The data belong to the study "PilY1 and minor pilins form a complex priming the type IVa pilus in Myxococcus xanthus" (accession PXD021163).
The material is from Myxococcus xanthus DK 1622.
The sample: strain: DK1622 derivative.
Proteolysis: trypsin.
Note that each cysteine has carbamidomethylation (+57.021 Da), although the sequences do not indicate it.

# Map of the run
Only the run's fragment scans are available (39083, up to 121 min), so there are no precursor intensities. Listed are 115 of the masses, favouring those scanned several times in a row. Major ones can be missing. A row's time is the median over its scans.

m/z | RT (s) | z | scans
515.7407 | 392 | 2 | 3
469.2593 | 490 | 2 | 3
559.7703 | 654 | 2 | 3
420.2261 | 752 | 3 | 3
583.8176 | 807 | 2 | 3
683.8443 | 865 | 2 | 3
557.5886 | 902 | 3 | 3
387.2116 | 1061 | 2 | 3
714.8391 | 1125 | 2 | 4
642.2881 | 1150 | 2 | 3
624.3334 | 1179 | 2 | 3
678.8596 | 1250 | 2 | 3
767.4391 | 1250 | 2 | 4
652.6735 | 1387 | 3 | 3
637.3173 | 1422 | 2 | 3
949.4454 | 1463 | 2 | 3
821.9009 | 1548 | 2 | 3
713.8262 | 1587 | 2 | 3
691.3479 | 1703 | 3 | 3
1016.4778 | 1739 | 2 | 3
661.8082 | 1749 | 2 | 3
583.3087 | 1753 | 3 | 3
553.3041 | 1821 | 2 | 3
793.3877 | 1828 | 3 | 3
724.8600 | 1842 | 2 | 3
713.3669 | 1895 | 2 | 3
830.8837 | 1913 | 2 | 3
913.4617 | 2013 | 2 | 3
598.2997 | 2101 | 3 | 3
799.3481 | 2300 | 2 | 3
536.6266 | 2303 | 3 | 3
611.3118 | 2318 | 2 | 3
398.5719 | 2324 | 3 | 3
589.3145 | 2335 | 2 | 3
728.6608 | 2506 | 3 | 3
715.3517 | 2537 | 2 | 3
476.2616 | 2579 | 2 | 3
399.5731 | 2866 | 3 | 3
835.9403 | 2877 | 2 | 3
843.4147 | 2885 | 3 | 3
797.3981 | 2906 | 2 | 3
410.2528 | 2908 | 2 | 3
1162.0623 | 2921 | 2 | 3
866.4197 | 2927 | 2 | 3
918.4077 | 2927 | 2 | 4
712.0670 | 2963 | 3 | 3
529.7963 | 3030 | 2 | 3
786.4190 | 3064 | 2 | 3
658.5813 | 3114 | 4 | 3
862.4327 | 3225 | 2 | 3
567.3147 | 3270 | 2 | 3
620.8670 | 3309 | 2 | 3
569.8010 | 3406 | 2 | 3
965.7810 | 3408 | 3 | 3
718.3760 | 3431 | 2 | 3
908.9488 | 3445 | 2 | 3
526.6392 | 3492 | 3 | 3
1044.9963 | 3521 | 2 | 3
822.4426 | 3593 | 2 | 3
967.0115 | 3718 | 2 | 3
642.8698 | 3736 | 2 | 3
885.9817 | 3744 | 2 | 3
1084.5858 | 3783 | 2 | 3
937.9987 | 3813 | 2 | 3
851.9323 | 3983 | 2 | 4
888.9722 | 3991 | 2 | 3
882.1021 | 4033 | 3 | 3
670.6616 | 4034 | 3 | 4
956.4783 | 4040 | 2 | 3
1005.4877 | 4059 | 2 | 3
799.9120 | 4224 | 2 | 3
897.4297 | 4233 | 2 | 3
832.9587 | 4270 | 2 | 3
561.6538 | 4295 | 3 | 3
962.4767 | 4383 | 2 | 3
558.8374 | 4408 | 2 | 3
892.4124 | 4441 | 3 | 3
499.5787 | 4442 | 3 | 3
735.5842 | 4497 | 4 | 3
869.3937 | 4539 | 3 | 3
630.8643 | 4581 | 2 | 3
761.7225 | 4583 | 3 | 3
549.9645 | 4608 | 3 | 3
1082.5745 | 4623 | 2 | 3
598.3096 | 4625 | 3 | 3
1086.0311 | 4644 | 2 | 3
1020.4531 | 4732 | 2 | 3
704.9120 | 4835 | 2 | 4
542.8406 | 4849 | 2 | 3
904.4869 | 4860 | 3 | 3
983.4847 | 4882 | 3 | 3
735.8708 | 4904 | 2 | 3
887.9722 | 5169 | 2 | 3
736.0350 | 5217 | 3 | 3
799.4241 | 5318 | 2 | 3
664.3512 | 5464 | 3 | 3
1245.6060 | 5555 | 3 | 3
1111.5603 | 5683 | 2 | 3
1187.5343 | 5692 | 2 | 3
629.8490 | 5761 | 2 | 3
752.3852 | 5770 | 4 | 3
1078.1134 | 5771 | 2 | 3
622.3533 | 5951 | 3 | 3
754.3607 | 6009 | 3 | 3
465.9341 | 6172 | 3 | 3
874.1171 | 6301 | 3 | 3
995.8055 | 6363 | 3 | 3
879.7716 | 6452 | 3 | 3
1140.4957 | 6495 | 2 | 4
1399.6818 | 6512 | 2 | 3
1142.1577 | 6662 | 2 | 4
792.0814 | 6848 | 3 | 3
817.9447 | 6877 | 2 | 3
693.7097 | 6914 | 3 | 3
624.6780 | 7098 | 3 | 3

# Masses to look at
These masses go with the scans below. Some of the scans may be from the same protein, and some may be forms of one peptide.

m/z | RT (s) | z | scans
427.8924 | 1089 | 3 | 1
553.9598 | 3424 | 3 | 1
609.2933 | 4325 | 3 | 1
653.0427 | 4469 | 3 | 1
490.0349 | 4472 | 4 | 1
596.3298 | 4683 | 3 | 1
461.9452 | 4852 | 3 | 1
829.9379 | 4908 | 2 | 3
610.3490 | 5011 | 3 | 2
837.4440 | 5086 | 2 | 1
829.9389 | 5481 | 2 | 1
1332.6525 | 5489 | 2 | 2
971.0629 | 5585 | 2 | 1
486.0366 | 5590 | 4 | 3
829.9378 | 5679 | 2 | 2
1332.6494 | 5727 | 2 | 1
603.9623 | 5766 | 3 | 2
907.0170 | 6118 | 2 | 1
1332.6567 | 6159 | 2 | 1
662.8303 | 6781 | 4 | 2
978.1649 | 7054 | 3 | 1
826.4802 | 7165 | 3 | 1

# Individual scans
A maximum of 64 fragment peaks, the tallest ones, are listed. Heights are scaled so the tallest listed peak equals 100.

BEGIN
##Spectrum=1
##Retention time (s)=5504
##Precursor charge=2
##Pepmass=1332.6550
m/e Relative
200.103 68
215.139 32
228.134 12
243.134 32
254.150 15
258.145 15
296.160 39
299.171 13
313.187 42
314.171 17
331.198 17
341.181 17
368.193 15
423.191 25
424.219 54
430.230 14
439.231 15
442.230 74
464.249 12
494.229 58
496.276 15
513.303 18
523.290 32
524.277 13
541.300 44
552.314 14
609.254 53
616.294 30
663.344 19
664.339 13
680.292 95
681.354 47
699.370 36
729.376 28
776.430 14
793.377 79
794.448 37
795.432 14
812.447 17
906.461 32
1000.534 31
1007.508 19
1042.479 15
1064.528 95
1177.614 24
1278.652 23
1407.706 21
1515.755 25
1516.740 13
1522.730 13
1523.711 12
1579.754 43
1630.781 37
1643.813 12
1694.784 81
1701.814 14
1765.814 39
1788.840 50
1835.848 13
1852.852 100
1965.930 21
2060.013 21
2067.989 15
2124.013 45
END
Rank 1: EIAQVGTISAN[+0.9840]GDETIGTIIADAM[+15.9949]EK (99%)
Peak identities:
y18: 1852.852
y6: 680.292
y10: 1064.528
y16: 1694.784
y7: 793.377
b4: 442.230
int AQ: 200.103
y4: 494.229
b4-H2O: 424.219
y5: 609.254
y18-CH4SO: 1788.840
b7-H2O: 681.354
y21: 2124.013
b5: 541.300
y15: 1579.754
int IAQ: 313.187
y17: 1765.814
b3-H2O: 296.160
b8-H2O: 794.448
y16-CH4SO: 1630.781
b7: 699.370
a2: 215.139
y8: 906.461
b2: 243.134
b5-H2O: 523.290
y10-CH4SO: 1000.534
y6-CH4SO: 616.294
y7-CH4SO: 729.376
y3: 423.191
y15-CH4SO: 1515.755
y11: 1177.614
y12: 1278.652
y21-CH4SO: 2060.013
y19: 1965.930
y13: 1407.706
y9: 1007.508
a5: 513.303
b8: 812.447
b3: 314.171
y2-H2O: 258.145
y4-CH4SO: 430.230
y17-CH4SO: 1701.814
b8-NH3: 795.432
b5-NH3: 524.277
int AQV: 299.171
y14: 1522.730
int QV: 228.134

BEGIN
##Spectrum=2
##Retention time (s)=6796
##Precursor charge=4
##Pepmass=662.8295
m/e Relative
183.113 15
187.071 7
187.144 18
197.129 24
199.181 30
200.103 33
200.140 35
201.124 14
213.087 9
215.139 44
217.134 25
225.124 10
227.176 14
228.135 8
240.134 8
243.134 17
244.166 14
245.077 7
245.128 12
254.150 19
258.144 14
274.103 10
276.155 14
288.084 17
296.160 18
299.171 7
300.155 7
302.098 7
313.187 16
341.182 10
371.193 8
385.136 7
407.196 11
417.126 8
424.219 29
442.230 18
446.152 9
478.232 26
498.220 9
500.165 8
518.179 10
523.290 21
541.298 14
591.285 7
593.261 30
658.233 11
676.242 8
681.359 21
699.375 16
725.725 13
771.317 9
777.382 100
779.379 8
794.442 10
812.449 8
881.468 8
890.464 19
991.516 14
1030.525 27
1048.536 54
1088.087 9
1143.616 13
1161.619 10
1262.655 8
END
Compared with scan 1, the neutral mass is about 16.01 Da lighter. Shared peaks include scan 1's b2, b4, b5 and b8. Shifted by that mass: that scan's y4 to 478.232, y5 to 593.261, y7 to 777.382, y8 to 890.464, y9 to 991.516.
Rank 1: EIAQVGTISAN[+0.9840]GDETIGTIIADAMEK (90%)
Peak identities:
y7: 777.382
y10: 1048.536
a2: 215.139
int QV-CO: 200.140
int AQ: 200.103
int II-CO: 199.181
y5: 593.261
b4-H2O: 424.219
y10-H2O: 1030.525
y4: 478.232
b7-H2O: 681.359
b5-H2O: 523.290
y8: 890.464
b3-H2O: 296.160
b4: 442.230
b2: 243.134
int N[+0.9840]GD: 288.084
int IAQ: 313.187
int IS-H2O: 183.113
y2: 276.155
b5: 541.298
y2-H2O: 258.144
y9: 991.516
int IS: 201.124
int II: 227.176
y11-H2O: 1143.616
y3: 407.196
int SAN[+0.9840]: 274.103
y11: 1161.619
b8-H2O: 794.442
b2-H2O: 225.124
int QV: 228.135
b9-H2O: 881.468
int N[+0.9840]GDE: 417.126
b8: 812.449
int IADA: 371.193
int DE: 245.077
int AN[+0.9840]: 187.071
int IAD: 300.155
int AQV: 299.171
int GDE: 302.098

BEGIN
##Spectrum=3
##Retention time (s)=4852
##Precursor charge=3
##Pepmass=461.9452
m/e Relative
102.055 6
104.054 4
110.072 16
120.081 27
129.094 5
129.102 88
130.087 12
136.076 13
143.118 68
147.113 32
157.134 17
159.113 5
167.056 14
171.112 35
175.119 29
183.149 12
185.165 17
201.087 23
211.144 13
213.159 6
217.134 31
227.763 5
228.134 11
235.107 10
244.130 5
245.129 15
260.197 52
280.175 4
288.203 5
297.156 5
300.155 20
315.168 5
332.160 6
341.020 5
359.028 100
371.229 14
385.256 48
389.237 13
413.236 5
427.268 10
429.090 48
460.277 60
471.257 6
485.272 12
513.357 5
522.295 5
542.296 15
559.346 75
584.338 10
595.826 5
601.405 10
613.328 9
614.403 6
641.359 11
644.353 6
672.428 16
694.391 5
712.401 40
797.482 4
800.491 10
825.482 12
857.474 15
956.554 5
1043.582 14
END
Rank 1: GIDKAVGAIVAELK (99%)
Peak identities:
y1-H2O: 129.102
y5: 559.346
a2: 143.118
y4: 460.277
y2: 260.197
b8: 712.401
b2: 171.112
y1: 147.113
int VAE: 300.155
y6: 672.428
y3-H2O: 371.229
y3: 389.237
y1-NH3: 130.087
b5: 485.272
b9: 825.482
int AVG: 228.134
b7: 641.359
b6: 584.338
y8: 800.491
imm. E: 102.055
int DKA: 315.168
int IVAE: 413.236
b8-H2O: 694.391
y5(2+): 280.175
a9: 797.482

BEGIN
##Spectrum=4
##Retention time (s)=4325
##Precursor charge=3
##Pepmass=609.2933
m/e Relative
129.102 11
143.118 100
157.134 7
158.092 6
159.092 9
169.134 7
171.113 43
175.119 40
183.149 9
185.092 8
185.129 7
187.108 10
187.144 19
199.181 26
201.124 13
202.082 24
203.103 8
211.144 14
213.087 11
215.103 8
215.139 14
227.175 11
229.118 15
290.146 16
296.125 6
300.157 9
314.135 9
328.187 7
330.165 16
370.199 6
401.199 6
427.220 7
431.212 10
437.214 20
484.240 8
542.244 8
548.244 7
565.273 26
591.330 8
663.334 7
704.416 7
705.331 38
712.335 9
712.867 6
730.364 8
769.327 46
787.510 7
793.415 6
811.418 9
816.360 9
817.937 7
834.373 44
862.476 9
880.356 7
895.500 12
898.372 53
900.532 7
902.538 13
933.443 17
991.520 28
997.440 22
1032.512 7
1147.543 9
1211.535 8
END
Rank 1: GLETTLDVVEGM[+15.9949]QFDR (99%)
Peak identities:
a2: 143.118
y7: 898.372
y6: 769.327
y7-CH4SO: 834.373
b2: 171.113
y1: 175.119
y6-CH4SO: 705.331
y4: 565.273
y8: 997.440
y3: 437.214
int TL-CO: 187.144
y8-CH4SO: 933.443
int TLD: 330.165
y2: 290.146
int LD: 229.118
int TL: 215.139
int LD-CO: 201.124
int DV-CO: 187.108
int TTLD: 431.212
b8-H2O: 811.418
y10-CH4SO: 1147.543
b3: 300.157
b7: 730.364
int TT: 203.103
y10: 1211.535
int TT-H2O: 185.092
int DV: 215.103
b5-H2O: 484.240
y9-CH4SO: 1032.512
y7-H2O: 880.356
y4-NH3: 548.244
int LDV: 328.187
y1-NH3: 158.092
b4: 401.199

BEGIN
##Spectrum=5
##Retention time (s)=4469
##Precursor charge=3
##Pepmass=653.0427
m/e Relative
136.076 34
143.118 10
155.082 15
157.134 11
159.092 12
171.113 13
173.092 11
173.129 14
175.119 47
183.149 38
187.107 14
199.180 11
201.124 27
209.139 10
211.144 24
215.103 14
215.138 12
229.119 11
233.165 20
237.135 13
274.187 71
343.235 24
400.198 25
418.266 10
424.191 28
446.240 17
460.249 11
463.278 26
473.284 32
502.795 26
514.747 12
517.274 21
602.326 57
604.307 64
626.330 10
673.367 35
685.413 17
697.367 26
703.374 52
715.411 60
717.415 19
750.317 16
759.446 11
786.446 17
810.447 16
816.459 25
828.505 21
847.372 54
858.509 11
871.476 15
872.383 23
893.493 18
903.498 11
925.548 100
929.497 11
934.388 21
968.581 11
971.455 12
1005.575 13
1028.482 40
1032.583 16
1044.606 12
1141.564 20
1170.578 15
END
Rank 1: KISSM[+15.9949]KDLLPILEQVAR (90%)
Peak identities:
y8: 925.548
y6: 715.411
y5: 602.326
y1: 175.119
b6-H2O: 673.367
y4: 473.284
y8(2+): 463.278
b9: 1032.583
b9-CH4SO: 968.581
b8(2+): 460.249
Another precursor seems to contribute: VYHVQTEDSGVNNPHIITHLFVGGNILASK, 5+, precursor 652.74. Ions: b3 400.198, y4 418.266, y9 858.509, y10 1005.575

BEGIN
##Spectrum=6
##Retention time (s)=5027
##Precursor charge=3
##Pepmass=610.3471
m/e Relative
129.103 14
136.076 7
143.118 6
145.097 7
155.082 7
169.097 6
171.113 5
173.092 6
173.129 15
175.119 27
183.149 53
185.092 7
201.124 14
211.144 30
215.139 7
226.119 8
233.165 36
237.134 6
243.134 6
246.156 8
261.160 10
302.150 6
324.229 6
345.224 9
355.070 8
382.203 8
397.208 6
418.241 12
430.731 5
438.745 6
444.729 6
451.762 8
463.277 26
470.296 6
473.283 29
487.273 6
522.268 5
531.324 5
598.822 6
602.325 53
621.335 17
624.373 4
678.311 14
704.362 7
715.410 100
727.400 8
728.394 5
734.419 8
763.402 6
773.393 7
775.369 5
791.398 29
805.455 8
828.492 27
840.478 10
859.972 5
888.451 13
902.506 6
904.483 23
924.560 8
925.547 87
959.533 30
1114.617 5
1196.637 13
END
Relative to scan 5, the neutral mass is about 128.09 Da lighter. Recurring here: that scan's y1, y4, y5, y6, y8 and y8(2+). Moved by the same mass: scan 5's b9 to 904.483 (b8 here).
Rank 1: ISSM[+15.9949]KDLLPILEQVAR (99%)
Peak identities:
y6: 715.410
y8: 925.547
int LP-CO: 183.149
y5: 602.325
int LP: 211.144
y4: 473.283
b7: 791.398
y1: 175.119
y7: 828.492
y8(2+): 463.277
b8: 904.483
a2: 173.129
b6: 678.311
b2: 201.124
b8-CH4SO: 840.478
y3: 345.224
b7-CH4SO: 727.400
y2: 246.156
int LE-CO: 215.139
b7-H2O: 773.393
int LLP: 324.229
a7: 763.402
int LE: 243.134
int VA-CO: 143.118
int KDLL: 470.296
int VA: 171.113
b10: 1114.617

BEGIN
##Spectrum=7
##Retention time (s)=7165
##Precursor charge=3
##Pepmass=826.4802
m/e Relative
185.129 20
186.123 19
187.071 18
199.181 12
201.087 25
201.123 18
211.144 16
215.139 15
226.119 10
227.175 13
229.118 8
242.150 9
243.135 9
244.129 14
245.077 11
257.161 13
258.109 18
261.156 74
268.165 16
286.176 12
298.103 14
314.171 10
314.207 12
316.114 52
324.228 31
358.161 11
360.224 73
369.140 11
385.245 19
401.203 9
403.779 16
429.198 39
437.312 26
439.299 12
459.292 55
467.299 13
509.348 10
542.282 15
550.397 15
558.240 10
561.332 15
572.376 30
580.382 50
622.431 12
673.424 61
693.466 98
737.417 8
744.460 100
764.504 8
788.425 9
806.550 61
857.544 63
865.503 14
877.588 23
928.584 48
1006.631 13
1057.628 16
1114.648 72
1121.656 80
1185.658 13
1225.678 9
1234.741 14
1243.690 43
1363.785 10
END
Rank 1: AGKPLLIIAEDIEGEALATLVVNK (99%)
Peak identities:
y7: 744.460
b7: 693.466
b11: 1121.656
y2: 261.156
y3: 360.224
y11: 1114.648
y8: 857.544
y6: 673.424
b8: 806.550
y4: 459.292
int AED: 316.114
b6: 580.382
y9: 928.584
y12: 1243.690
int IAED: 429.198
int PLL: 324.228
y5: 572.376
int PLLI: 437.312
int AE: 201.087
b9: 877.588
int IA: 185.129
int GK: 186.123
int ATLV: 385.245
int DI-CO: 201.123
int GEA: 258.109
int EG: 187.071
b8(2+): 403.779
y10: 1057.628
int LAT-H2O: 268.165
int PL: 211.144
int PLLII: 550.397
b11(2+): 561.332
int TL: 215.139
b12: 1234.741
int AED-H2O: 298.103
y2-NH3: 244.129
int LL: 227.175
b3: 257.161
b10: 1006.631
b5: 467.299
b9(2+): 439.299
int LL-CO: 199.181
int TLV: 314.207
int LAT: 286.176
int ED: 245.077
int EDI: 358.161
b13: 1363.785
int IAE: 314.171
y12-H2O: 1225.678
int IE: 243.135
int DI: 229.118

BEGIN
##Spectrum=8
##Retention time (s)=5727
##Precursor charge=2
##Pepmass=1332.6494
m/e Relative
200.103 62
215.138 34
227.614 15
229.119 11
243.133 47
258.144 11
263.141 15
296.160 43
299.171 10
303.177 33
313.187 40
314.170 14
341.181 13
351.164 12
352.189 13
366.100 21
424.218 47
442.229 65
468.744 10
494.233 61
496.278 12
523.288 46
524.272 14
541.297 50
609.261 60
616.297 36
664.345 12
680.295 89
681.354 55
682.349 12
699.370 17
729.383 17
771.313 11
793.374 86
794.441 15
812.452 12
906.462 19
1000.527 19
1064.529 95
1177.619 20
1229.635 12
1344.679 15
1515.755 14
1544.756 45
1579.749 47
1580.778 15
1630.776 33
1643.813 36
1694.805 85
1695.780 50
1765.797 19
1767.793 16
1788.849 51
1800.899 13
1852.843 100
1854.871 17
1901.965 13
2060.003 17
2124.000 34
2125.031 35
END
Same precursor as scan 1, but 4 min later. Recurring here: that scan's y8, y10, y11, y15, y16, y17, y18 and y21.
Rank 1: EIAQVGTISAN[+0.9840]GDETIGTIIADAM[+15.9949]EK (98%)
Peak identities:
y18: 1852.843
y10: 1064.529
y6: 680.295
y7: 793.374
y16: 1694.805
b4: 442.229
int AQ: 200.103
y4: 494.233
y5: 609.261
b7-H2O: 681.354
y18-CH4SO: 1788.849
b5: 541.297
b2: 243.133
y15: 1579.749
b4-H2O: 424.218
b5-H2O: 523.288
b3-H2O: 296.160
int IAQ: 313.187
y6-CH4SO: 616.297
a2: 215.138
y21: 2124.000
y16-CH4SO: 1630.776
y11: 1177.619
y8: 906.462
y10-CH4SO: 1000.527
y17: 1765.797
b7: 699.370
b19-NH3: 1854.871
y21-CH4SO: 2060.003
b8-H2O: 794.441
y15-CH4SO: 1515.755
b3: 314.170
b5-NH3: 524.272
b8: 812.452
b7-NH3: 682.349
y2-H2O: 258.144
int AQV: 299.171

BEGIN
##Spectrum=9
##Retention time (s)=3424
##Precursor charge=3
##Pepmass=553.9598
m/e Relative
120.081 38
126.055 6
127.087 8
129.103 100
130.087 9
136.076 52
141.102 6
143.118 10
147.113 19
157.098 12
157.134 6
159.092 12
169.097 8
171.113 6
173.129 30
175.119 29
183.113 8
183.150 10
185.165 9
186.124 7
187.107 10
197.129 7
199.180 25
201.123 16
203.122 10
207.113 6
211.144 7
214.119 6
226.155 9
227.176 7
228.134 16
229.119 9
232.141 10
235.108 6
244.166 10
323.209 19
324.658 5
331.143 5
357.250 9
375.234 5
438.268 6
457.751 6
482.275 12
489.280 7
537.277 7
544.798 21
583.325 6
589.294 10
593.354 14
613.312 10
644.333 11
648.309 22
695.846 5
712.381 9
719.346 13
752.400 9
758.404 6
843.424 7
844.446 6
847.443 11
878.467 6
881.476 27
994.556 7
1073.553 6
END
Rank 1: GVLNVCAVKAPGFGDR (90%)
Peak identities:
a2: 129.103
imm. F: 120.081
y1: 175.119
y6: 648.309
y7: 719.346
b2: 157.098
y8: 847.443
y11(2+): 589.294
y14(2+): 752.400
b10-H2O: 994.556
y6(2+): 324.658
y13(2+): 695.846
int VCA: 331.143

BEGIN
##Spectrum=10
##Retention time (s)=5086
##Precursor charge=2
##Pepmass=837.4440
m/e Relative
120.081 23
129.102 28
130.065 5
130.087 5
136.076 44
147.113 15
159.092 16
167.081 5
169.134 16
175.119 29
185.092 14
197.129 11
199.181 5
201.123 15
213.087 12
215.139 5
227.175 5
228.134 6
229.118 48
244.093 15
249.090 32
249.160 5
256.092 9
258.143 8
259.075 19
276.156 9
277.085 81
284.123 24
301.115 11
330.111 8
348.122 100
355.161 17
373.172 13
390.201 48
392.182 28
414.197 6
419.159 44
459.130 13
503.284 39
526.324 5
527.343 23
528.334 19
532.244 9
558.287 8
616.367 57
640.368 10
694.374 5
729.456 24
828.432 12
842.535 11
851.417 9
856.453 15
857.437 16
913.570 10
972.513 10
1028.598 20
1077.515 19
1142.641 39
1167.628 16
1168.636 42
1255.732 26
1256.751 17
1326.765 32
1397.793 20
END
Rank 1: M[+15.9949]EAALNDALILINEK (99%)
Peak identities:
b3: 348.122
b2: 277.085
y5: 616.367
y3: 390.201
b4: 419.159
y4: 503.284
y10: 1142.641
y12: 1326.765
a2: 249.090
y1-H2O: 129.102
y11: 1255.732
b3-CH4SO: 284.123
y6: 729.456
y9: 1028.598
y13: 1397.793
b2-H2O: 259.075
b4-CH4SO: 355.161
y1: 147.113
int NE: 244.093
y3-NH3: 373.172
precursor-H2O(2+): 828.432
b2-CH4SO: 213.087
y7: 842.535
int NDA: 301.115
y8: 913.570
y2: 276.156
b5: 532.244
b3-H2O: 330.111
y2-H2O: 258.143
int LN: 228.134
int ALND: 414.197
int LI-CO: 199.181
int LI: 227.175
y1-NH3: 130.087

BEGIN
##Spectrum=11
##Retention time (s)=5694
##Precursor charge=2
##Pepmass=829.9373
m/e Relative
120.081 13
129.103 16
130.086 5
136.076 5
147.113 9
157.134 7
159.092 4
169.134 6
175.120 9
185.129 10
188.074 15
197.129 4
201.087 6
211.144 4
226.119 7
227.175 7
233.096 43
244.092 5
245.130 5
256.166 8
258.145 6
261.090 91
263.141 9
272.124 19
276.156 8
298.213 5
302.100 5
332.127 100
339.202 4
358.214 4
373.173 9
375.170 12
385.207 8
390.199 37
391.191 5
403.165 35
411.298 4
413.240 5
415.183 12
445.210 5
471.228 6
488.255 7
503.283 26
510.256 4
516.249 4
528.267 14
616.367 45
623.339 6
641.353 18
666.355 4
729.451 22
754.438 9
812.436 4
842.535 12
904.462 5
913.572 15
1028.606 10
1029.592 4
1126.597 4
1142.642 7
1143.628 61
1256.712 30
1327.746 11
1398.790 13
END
Relative to scan 10, this peptide measures about 15.01 Da lighter. Recurring here: that scan's y2, y3, y4, y5, y6, y7, y8 and y9.
Rank 1: MEAALN[+0.9840]DALILINEK (95%)
Peak identities:
b3: 332.127
b2: 261.090
y10: 1143.628
y5: 616.367
a2: 233.096
y3: 390.199
b4: 403.165
y11: 1256.712
y4: 503.283
y6: 729.451
int EAA: 272.124
y1-H2O: 129.103
y8: 913.572
y13: 1398.790
y7: 842.535
a4: 375.170
int ALN[+0.9840]D: 415.183
y12: 1327.746
int AL: 185.129
y9: 1028.606
y3-NH3: 373.173
y1: 147.113
int EAAL: 385.207
int AAL: 256.166
y2: 276.156
int AL-CO: 157.134
a5: 488.255
int LI: 227.175
y2-H2O: 258.145
int EA: 201.087
int N[+0.9840]DA: 302.100
y1-NH3: 130.086
int NE: 244.092
int DALI: 413.240
int ALI: 298.213
int ALIL: 411.298
b5: 516.249
y10-NH3: 1126.597

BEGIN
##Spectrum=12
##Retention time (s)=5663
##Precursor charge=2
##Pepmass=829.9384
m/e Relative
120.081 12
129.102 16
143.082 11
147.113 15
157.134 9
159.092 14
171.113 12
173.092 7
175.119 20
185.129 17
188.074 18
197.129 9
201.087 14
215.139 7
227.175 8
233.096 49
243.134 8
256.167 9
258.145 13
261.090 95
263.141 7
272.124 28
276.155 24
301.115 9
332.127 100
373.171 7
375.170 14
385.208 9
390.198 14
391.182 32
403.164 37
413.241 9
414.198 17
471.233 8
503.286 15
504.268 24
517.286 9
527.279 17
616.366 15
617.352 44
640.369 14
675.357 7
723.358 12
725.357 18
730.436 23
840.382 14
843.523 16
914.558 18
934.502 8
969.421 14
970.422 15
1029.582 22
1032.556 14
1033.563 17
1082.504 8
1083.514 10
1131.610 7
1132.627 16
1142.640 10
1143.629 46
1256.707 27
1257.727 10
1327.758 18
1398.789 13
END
Same precursor as scan 11. A modification may sit on another residue here, which would move the fragments between the two sites. Shared peaks include that scan's b3, b4, y1, y2, y10, y11, y12 and y13.
Rank 1: MEAALNDALILIN[+0.9840]EK (98%)
Peak identities:
b3: 332.127
b2: 261.090
a2: 233.096
y10: 1143.629
y5: 617.352
b4: 403.164
y3: 391.182
int EAA: 272.124
y11: 1256.707
y4: 504.268
y2: 276.155
y6: 730.436
y9: 1029.582
y12: 1327.758
y8: 914.558
int ALND: 414.198
int AL: 185.129
y1-H2O: 129.102
y7: 843.523
y1: 147.113
int EA: 201.087
a4: 375.170
y13: 1398.789
y2-H2O: 258.145
int AA: 143.082
int AL-CO: 157.134
int NDA: 301.115
int AAL: 256.167
int EAAL: 385.208
int DALI: 413.241
int LI: 227.175
int EA-CO: 173.092
y3-H2O: 373.171

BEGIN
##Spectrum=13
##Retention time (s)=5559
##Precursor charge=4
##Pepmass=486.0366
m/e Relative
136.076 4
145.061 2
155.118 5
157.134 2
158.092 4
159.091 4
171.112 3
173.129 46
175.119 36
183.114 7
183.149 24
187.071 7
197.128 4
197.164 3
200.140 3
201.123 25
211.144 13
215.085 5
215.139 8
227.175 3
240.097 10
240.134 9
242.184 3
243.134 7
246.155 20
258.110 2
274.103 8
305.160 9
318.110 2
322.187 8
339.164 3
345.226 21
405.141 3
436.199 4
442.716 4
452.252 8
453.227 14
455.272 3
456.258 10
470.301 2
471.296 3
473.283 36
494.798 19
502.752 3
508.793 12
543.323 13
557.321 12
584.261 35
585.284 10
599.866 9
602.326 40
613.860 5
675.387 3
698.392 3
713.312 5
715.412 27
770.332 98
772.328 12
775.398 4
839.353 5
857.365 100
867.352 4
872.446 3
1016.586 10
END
Compared with scan 5, this peptide measures about 15.99 Da lighter. Recurring here: scan 5's y1, y4, y5 and y6. Shifted by that mass, divided by the ion's charge: scan 5's b8(2+) to 452.252, b9 to 1016.586.
Rank 1: KISSMKDLLPILEQVAR (99%)
Peak identities:
y5: 602.326
y1: 175.119
y4: 473.283
y6: 715.412
y3: 345.226
y2: 246.155
b9(2+): 508.793
b10(2+): 557.321
y4-NH3: 456.258
b9: 1016.586
b8(2+): 452.252
b11(2+): 613.860
y1-NH3: 158.092
y6-NH3: 698.392
y4-H2O: 455.272
b6: 675.387
b2: 242.184
int KDLL: 470.301

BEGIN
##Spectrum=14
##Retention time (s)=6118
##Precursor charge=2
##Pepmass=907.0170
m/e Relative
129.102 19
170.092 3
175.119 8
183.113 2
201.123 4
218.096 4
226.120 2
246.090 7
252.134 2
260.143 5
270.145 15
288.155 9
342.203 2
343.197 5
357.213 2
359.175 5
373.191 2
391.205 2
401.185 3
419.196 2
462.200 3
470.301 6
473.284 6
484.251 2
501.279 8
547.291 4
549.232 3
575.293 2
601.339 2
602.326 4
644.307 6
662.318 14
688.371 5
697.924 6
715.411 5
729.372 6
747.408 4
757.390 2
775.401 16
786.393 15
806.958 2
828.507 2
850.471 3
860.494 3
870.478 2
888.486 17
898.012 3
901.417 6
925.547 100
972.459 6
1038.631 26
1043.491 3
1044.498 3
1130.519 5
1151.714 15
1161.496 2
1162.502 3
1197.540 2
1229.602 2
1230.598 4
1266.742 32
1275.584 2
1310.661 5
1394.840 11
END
Relative to scan 6, the neutral mass is about 16.00 Da lighter. The peaks in common include scan 6's b2, y1, y4, y5, y6 and y8. Moved by the same mass: that scan's b6 to 662.318, b7 to 775.401, b8 to 888.486.
Rank 1: ISSMKDLLPILEQVAR (99%)
Peak identities:
y8: 925.547
y11: 1266.742
y9: 1038.631
b8: 888.486
b7: 775.401
b3-H2O: 270.145
y10: 1151.714
b6: 662.318
y12: 1394.840
b3: 288.155
y1: 175.119
int KDLL: 470.301
y4: 473.284
y12(2+): 697.924
b6-H2O: 644.307
int MK: 260.143
y6: 715.411
y5: 602.326
b5: 547.291
a7: 747.408
b2: 201.123
a8: 860.494
b4-H2O: 401.185
int SMKD: 462.200
y15(2+): 850.471
precursor-H2O(2+): 898.012
b2-H2O: 183.113
b7-H2O: 757.390
b8-H2O: 870.478
b4: 419.196
int KDL: 357.213
int DLL: 342.203
y14(2+): 806.958

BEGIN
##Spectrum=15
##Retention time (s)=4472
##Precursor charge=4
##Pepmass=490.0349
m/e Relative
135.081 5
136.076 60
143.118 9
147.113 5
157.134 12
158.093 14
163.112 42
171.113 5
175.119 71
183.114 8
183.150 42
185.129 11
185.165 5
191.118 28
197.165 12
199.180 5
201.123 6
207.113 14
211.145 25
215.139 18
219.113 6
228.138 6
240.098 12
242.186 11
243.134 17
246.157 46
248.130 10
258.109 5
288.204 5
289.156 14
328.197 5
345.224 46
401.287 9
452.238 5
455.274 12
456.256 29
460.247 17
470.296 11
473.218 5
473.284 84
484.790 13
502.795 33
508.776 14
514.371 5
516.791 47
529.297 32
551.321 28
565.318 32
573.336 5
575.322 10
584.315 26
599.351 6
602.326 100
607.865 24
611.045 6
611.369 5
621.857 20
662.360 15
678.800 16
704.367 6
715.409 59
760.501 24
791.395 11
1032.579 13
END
Same neutral mass as scan 5, at another charge and at about the same time. Shared peaks include that scan's b8(2+), b9, y1, y4, y5 and y6.
Rank 1: KISSM[+15.9949]KDLLPILEQVAR (99%)
Peak identities:
y5: 602.326
y4: 473.284
y1: 175.119
y6: 715.409
b9(2+): 516.791
y3: 345.224
y2: 246.157
int LP-CO: 183.150
b10(2+): 565.318
y4-NH3: 456.256
y5-H2O: 584.315
int LP: 211.145
b11(2+): 621.857
int LE-CO: 215.139
b8(2+): 460.247
int LE: 243.134
y1-NH3: 158.093
b9: 1032.579
int EQ-H2O: 240.098
y4-H2O: 455.274
b2: 242.186
int KDLL: 470.296
int VA-CO: 143.118
int IS-H2O: 183.114
int IS: 201.123
y3-NH3: 328.197
int EQ: 258.109
int VA: 171.113

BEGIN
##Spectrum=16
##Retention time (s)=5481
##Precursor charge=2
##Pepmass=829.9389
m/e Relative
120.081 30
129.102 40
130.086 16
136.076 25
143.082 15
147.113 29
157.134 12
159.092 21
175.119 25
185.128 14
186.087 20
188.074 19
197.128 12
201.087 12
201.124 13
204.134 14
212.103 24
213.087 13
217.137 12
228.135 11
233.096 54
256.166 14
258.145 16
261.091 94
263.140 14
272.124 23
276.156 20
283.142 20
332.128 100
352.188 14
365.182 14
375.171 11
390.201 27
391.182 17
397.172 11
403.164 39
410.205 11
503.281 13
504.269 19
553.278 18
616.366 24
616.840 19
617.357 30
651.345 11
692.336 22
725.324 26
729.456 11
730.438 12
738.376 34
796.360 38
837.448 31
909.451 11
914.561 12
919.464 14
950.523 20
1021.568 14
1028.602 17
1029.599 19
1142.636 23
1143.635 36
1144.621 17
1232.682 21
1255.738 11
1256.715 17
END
The same precursor as scan 12, but 3 min earlier. Recurring here: that scan's y3, y4, y5, y6, y8, y9, y10 and y11.
Rank 1: MEAALNDALILIN[+0.9840]EK (90%)
Peak identities:
b3: 332.128
b2: 261.091
a2: 233.096
y1-H2O: 129.102
b4: 403.164
y10: 1143.635
y5: 617.357
y1: 147.113
int EAA: 272.124
y2: 276.156
y4: 504.269
y9: 1029.599
y3: 391.182
y11: 1256.715
y2-H2O: 258.145
y1-NH3: 130.086
int AAL: 256.166
y6: 730.438
y8: 914.561
a4: 375.171

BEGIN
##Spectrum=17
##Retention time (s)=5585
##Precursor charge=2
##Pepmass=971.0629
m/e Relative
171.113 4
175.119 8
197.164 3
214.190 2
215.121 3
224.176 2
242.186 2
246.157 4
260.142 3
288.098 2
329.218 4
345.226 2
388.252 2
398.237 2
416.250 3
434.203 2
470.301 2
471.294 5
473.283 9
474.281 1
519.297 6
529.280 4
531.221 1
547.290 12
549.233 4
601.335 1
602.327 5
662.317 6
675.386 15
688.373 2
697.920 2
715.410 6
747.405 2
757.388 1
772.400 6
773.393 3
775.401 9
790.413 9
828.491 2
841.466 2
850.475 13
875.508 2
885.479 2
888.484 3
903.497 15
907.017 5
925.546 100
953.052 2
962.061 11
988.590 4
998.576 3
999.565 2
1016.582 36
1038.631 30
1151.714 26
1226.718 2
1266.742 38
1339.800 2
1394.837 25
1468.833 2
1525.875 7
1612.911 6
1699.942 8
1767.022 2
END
Same neutral mass as scan 13, at another charge and at about the same time. Recurring here: that scan's b6, b9, y1, y2, y3, y4, y5 and y6.
Rank 1: KISSMKDLLPILEQVAR (99%)
Peak identities:
y8: 925.546
y11: 1266.742
b9: 1016.582
y9: 1038.631
y10: 1151.714
y12: 1394.837
b6: 675.386
b8: 903.497
y15(2+): 850.475
b5: 547.290
precursor-H2O(2+): 962.061
b7: 790.413
y4: 473.283
y15: 1699.942
y1: 175.119
y13: 1525.875
y6: 715.410
b7-H2O: 772.400
a5: 519.297
y14: 1612.911
y16(2+): 907.017
y5: 602.327
b3: 329.218
b5-H2O: 529.280
int VA: 171.113
a9: 988.590
y2: 246.157
b4: 416.250
int MK: 260.142
b9-H2O: 998.576
b7-NH3: 773.393
a8: 875.508
b2-H2O: 224.176
b2: 242.186
int KDLL: 470.301
y3: 345.226
b11: 1226.718
b13: 1468.833
b8-H2O: 885.479
b4-H2O: 398.237
y7: 828.491
y12(2+): 697.920
y15-H2O(2+): 841.466
a2: 214.190
b12: 1339.800
b16: 1767.022
a4: 388.252

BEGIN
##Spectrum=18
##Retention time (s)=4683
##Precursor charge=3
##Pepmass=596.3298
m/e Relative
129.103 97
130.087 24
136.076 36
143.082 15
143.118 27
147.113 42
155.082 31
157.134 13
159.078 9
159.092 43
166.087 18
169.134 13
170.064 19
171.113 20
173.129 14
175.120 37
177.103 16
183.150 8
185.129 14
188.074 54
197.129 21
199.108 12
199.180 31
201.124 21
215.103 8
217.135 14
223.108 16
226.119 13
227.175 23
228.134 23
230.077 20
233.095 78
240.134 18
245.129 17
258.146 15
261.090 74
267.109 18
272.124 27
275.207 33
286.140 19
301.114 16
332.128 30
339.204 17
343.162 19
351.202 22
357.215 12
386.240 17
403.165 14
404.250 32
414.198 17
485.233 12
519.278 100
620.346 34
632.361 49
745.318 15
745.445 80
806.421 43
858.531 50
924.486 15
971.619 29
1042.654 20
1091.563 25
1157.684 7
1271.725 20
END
Compared with scan 16, the neutral mass is about 128.10 Da heavier. The peaks in common include that scan's b2, b3, b4 and y1. Shifted by that mass: scan 16's y2 to 404.250 (y3 here), y3 to 519.278 (y4 here), y4 to 632.361 (y5 here), y5 to 745.445 (y6 here), y6 to 858.531 (y7 here).
Rank 1: MEAALNDALILIN[+0.9840]EKK (90%)
Peak identities:
y4: 519.278
y1-H2O: 129.103
y6: 745.445
a2: 233.095
b2: 261.090
y7: 858.531
y5: 632.361
y1: 147.113
y2: 275.207
y3: 404.250
int LI-CO: 199.180
b3: 332.128
y8: 971.619
int EAA: 272.124
y1-NH3: 130.087
int LI: 227.175
int LN: 228.134
int ND: 230.077
y9: 1042.654
y11: 1271.725
int LND: 343.162
int EK-H2O: 240.134
int ALND: 414.198
y3-H2O: 386.240
int NDA: 301.114
int EK: 258.146
int AA: 143.082
b7: 745.318
int AL: 185.129
b4: 403.165
int AL-CO: 157.134
y10: 1157.684

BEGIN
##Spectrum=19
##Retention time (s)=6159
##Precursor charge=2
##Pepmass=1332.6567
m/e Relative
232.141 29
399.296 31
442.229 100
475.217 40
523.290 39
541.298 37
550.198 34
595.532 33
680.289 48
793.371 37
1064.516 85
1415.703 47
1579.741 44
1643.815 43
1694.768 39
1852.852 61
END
The same precursor as scan 1, but 11 min later. Shared peaks include scan 1's b4, b5, y6, y7, y10, y15, y16 and y18.
Rank 1: EIAQVGTISAN[+0.9840]GDETIGTIIADAM[+15.9949]EK (90%)
Peak identities:
b4: 442.229
y10: 1064.516
y18: 1852.852
y6: 680.289
y15: 1579.741
y16: 1694.768
b5-H2O: 523.290
y7: 793.371
b5: 541.298

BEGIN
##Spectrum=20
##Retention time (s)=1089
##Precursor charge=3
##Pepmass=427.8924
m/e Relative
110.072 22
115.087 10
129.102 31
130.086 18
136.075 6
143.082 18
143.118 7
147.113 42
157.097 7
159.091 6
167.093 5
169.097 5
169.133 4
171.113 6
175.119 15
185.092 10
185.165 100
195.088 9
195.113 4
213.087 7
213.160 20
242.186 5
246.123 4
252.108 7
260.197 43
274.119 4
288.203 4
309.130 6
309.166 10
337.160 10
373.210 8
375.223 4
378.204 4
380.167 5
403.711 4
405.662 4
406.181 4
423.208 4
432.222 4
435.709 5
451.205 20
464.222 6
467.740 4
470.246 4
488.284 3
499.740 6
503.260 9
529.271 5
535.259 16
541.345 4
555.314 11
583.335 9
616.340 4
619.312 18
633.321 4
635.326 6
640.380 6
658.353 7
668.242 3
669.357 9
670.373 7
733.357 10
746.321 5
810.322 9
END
Rank 1: LVAAGHNPM[+15.9949]DIK (99%)
Peak identities:
a2: 185.165
y2: 260.197
y1: 147.113
y1-H2O: 129.102
imm. H: 110.072
b2: 213.160
y5: 619.312
int AA: 143.082
y1-NH3: 130.086
y10(2+): 535.259
y5-CH4SO: 555.314
y6: 733.357
int AAGH: 337.160
int AA-CO: 115.087
y10-CH4SO(2+): 503.260
int GH: 195.088
y6-CH4SO: 669.357
int HN: 252.108
int VA-CO: 143.118
y9(2+): 499.740
y8(2+): 464.222
int GHN: 309.130
int VA: 171.113
int AGHN: 380.167
y2-H2O: 242.186
y7(2+): 435.709
int GH-CO: 167.093
y9-CH4SO(2+): 467.740
y8-CH4SO(2+): 432.222
y3: 375.223
y7-CH4SO(2+): 403.711
int GHNP: 406.181

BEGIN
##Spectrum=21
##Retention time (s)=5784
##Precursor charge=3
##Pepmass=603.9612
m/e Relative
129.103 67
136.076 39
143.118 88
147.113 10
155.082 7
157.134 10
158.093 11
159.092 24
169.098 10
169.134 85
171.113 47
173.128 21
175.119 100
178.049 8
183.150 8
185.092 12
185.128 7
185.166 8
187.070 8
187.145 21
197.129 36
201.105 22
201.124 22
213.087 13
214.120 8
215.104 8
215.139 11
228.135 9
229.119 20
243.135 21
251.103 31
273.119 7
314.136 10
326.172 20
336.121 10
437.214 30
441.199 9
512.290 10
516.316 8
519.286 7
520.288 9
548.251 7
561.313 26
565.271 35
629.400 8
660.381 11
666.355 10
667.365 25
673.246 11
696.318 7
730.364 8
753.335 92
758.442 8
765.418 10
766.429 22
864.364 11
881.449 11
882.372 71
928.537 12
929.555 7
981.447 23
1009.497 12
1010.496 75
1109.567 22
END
Relative to scan 4, the neutral mass is about 16.00 Da lighter. Shared peaks include scan 4's b2, b7, y1, y3 and y4. Shifted by that mass: that scan's y6 to 753.335, y7 to 882.372, y8 to 981.447.
Rank 1: GLETTLDVVEGMQFDR (99%)
Peak identities:
y1: 175.119
y6: 753.335
a2: 143.118
y7: 882.372
b2: 171.113
y4: 565.271
y3: 437.214
y8: 981.447
y7-H2O: 864.364
y1-NH3: 158.093
b7: 730.364
y5: 696.318
y2-NH3: 273.119
y4-NH3: 548.251

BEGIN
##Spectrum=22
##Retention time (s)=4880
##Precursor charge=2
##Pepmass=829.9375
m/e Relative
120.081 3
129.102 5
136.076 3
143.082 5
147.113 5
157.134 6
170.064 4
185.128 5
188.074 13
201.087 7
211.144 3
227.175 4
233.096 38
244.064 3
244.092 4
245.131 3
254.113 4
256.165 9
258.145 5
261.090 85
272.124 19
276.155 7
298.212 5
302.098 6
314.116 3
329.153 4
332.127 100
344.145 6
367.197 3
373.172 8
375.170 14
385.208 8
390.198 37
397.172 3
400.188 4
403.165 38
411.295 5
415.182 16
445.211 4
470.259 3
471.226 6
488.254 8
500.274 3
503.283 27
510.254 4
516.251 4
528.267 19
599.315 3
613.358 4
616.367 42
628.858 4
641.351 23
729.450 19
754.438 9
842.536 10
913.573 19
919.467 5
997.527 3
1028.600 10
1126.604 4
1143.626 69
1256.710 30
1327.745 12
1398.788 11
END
Same precursor as scan 11, but 14 min earlier. Shared peaks include scan 11's y6, y7, y8, y9, y10, y11, y12 and y13.
Rank 1: MEAALN[+0.9840]DALILINEK (99%)
Peak identities:
b3: 332.127
b2: 261.090
y10: 1143.626
y5: 616.367
b4: 403.165
a2: 233.096
y3: 390.198
y11: 1256.710
y4: 503.283
y6: 729.450
int EAA: 272.124
y8: 913.573
int ALN[+0.9840]D: 415.182
a4: 375.170
y12: 1327.745
y13: 1398.788
y7: 842.536
y9: 1028.600
int AAL: 256.165
y3-NH3: 373.172
a5: 488.254
int EAAL: 385.208
y2: 276.155
int EA: 201.087
int LN[+0.9840]D: 344.145
int N[+0.9840]DA: 302.098
int AL-CO: 157.134
int ALIL: 411.295
int AL: 185.128
int AA: 143.082
y2-H2O: 258.145
y1: 147.113
y1-H2O: 129.102
int ALI: 298.212
b5: 516.251
int LI: 227.175
int NE: 244.092
y10-NH3: 1126.604
int EAA-H2O: 254.113
y11(2+): 628.858
int LINE: 470.259
b3-H2O: 314.116

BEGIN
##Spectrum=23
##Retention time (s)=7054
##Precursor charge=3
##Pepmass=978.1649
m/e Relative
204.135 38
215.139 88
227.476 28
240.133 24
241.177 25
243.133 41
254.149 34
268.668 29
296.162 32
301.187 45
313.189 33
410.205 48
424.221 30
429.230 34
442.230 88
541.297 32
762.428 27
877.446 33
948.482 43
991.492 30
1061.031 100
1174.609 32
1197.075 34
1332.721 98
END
Against scan 2, the neutral mass is about 284.18 Da heavier. Shared peaks include scan 2's b2, b4 and b5. Shifted by that mass: scan 2's y4 to 762.428 (y7 here), y5 to 877.446 (y8 here), y10 to 1332.721 (y13 here).
Rank 1: EIAQVGTISAN[+0.9840]GDETIGTIIADAMEKVGK (90%)
Peak identities:
y21(2+): 1061.031
y13: 1332.721
b4: 442.230
a2: 215.139
y9: 948.482
b2: 243.133
y2: 204.135
y8: 877.446
int IAQ: 313.189
b5: 541.297
b3-H2O: 296.162
b4-H2O: 424.221
y7: 762.428

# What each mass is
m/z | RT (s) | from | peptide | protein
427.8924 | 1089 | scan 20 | LVAAGHNPM[+15.9949]DIK | groEL2
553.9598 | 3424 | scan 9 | GVLNVCAVKAPGFGDR | groEL2 (or a close relative)
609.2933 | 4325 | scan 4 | GLETTLDVVEGM[+15.9949]QFDR | groEL2 (or a close relative)
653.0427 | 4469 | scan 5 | KISSM[+15.9949]KDLLPILEQVAR | groEL2
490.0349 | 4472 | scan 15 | KISSM[+15.9949]KDLLPILEQVAR | groEL2
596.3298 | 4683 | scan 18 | MEAALNDALILIN[+0.9840]EKK | groEL2
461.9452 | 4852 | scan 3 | GIDKAVGAIVAELK | groEL2
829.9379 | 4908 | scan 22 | MEAALN[+0.9840]DALILINEK | groEL2
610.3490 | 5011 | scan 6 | ISSM[+15.9949]KDLLPILEQVAR | groEL2
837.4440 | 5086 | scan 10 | M[+15.9949]EAALNDALILINEK | groEL2
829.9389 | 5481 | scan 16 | MEAALNDALILIN[+0.9840]EK | groEL2
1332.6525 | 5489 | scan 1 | EIAQVGTISAN[+0.9840]GDETIGTIIADAM[+15.9949]EK | groEL2
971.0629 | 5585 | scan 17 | KISSMKDLLPILEQVAR | groEL2
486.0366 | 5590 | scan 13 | KISSMKDLLPILEQVAR | groEL2
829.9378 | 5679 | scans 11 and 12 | MEAALNDALILIN[+0.9840]EK | groEL2
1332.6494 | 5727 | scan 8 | EIAQVGTISAN[+0.9840]GDETIGTIIADAM[+15.9949]EK | groEL2
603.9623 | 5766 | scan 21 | GLETTLDVVEGMQFDR | groEL2 (or a close relative)
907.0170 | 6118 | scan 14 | ISSMKDLLPILEQVAR | groEL2
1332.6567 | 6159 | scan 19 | EIAQVGTISAN[+0.9840]GDETIGTIIADAM[+15.9949]EK | groEL2
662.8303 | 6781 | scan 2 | EIAQVGTISAN[+0.9840]GDETIGTIIADAMEK | groEL2
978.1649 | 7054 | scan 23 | EIAQVGTISAN[+0.9840]GDETIGTIIADAMEKVGK | groEL2
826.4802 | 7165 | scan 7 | AGKPLLIIAEDIEGEALATLVVNK | groEL2

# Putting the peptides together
- Scans 1, 2, 3, 4, 5, 6, 7, 8, 9, 10, 11, 12, 13, 14, 15, 16, 17, 18, 19, 20, 21, 22 and 23: 11 peptides of Chaperonin GroEL 2 (groEL2, Q1D2S1). These scans cover residues 105-116, 118-131, 142-170, 181-196, 210-265 and 268-283 of its 549 residues. 2 of the peptides could also come from a close relative.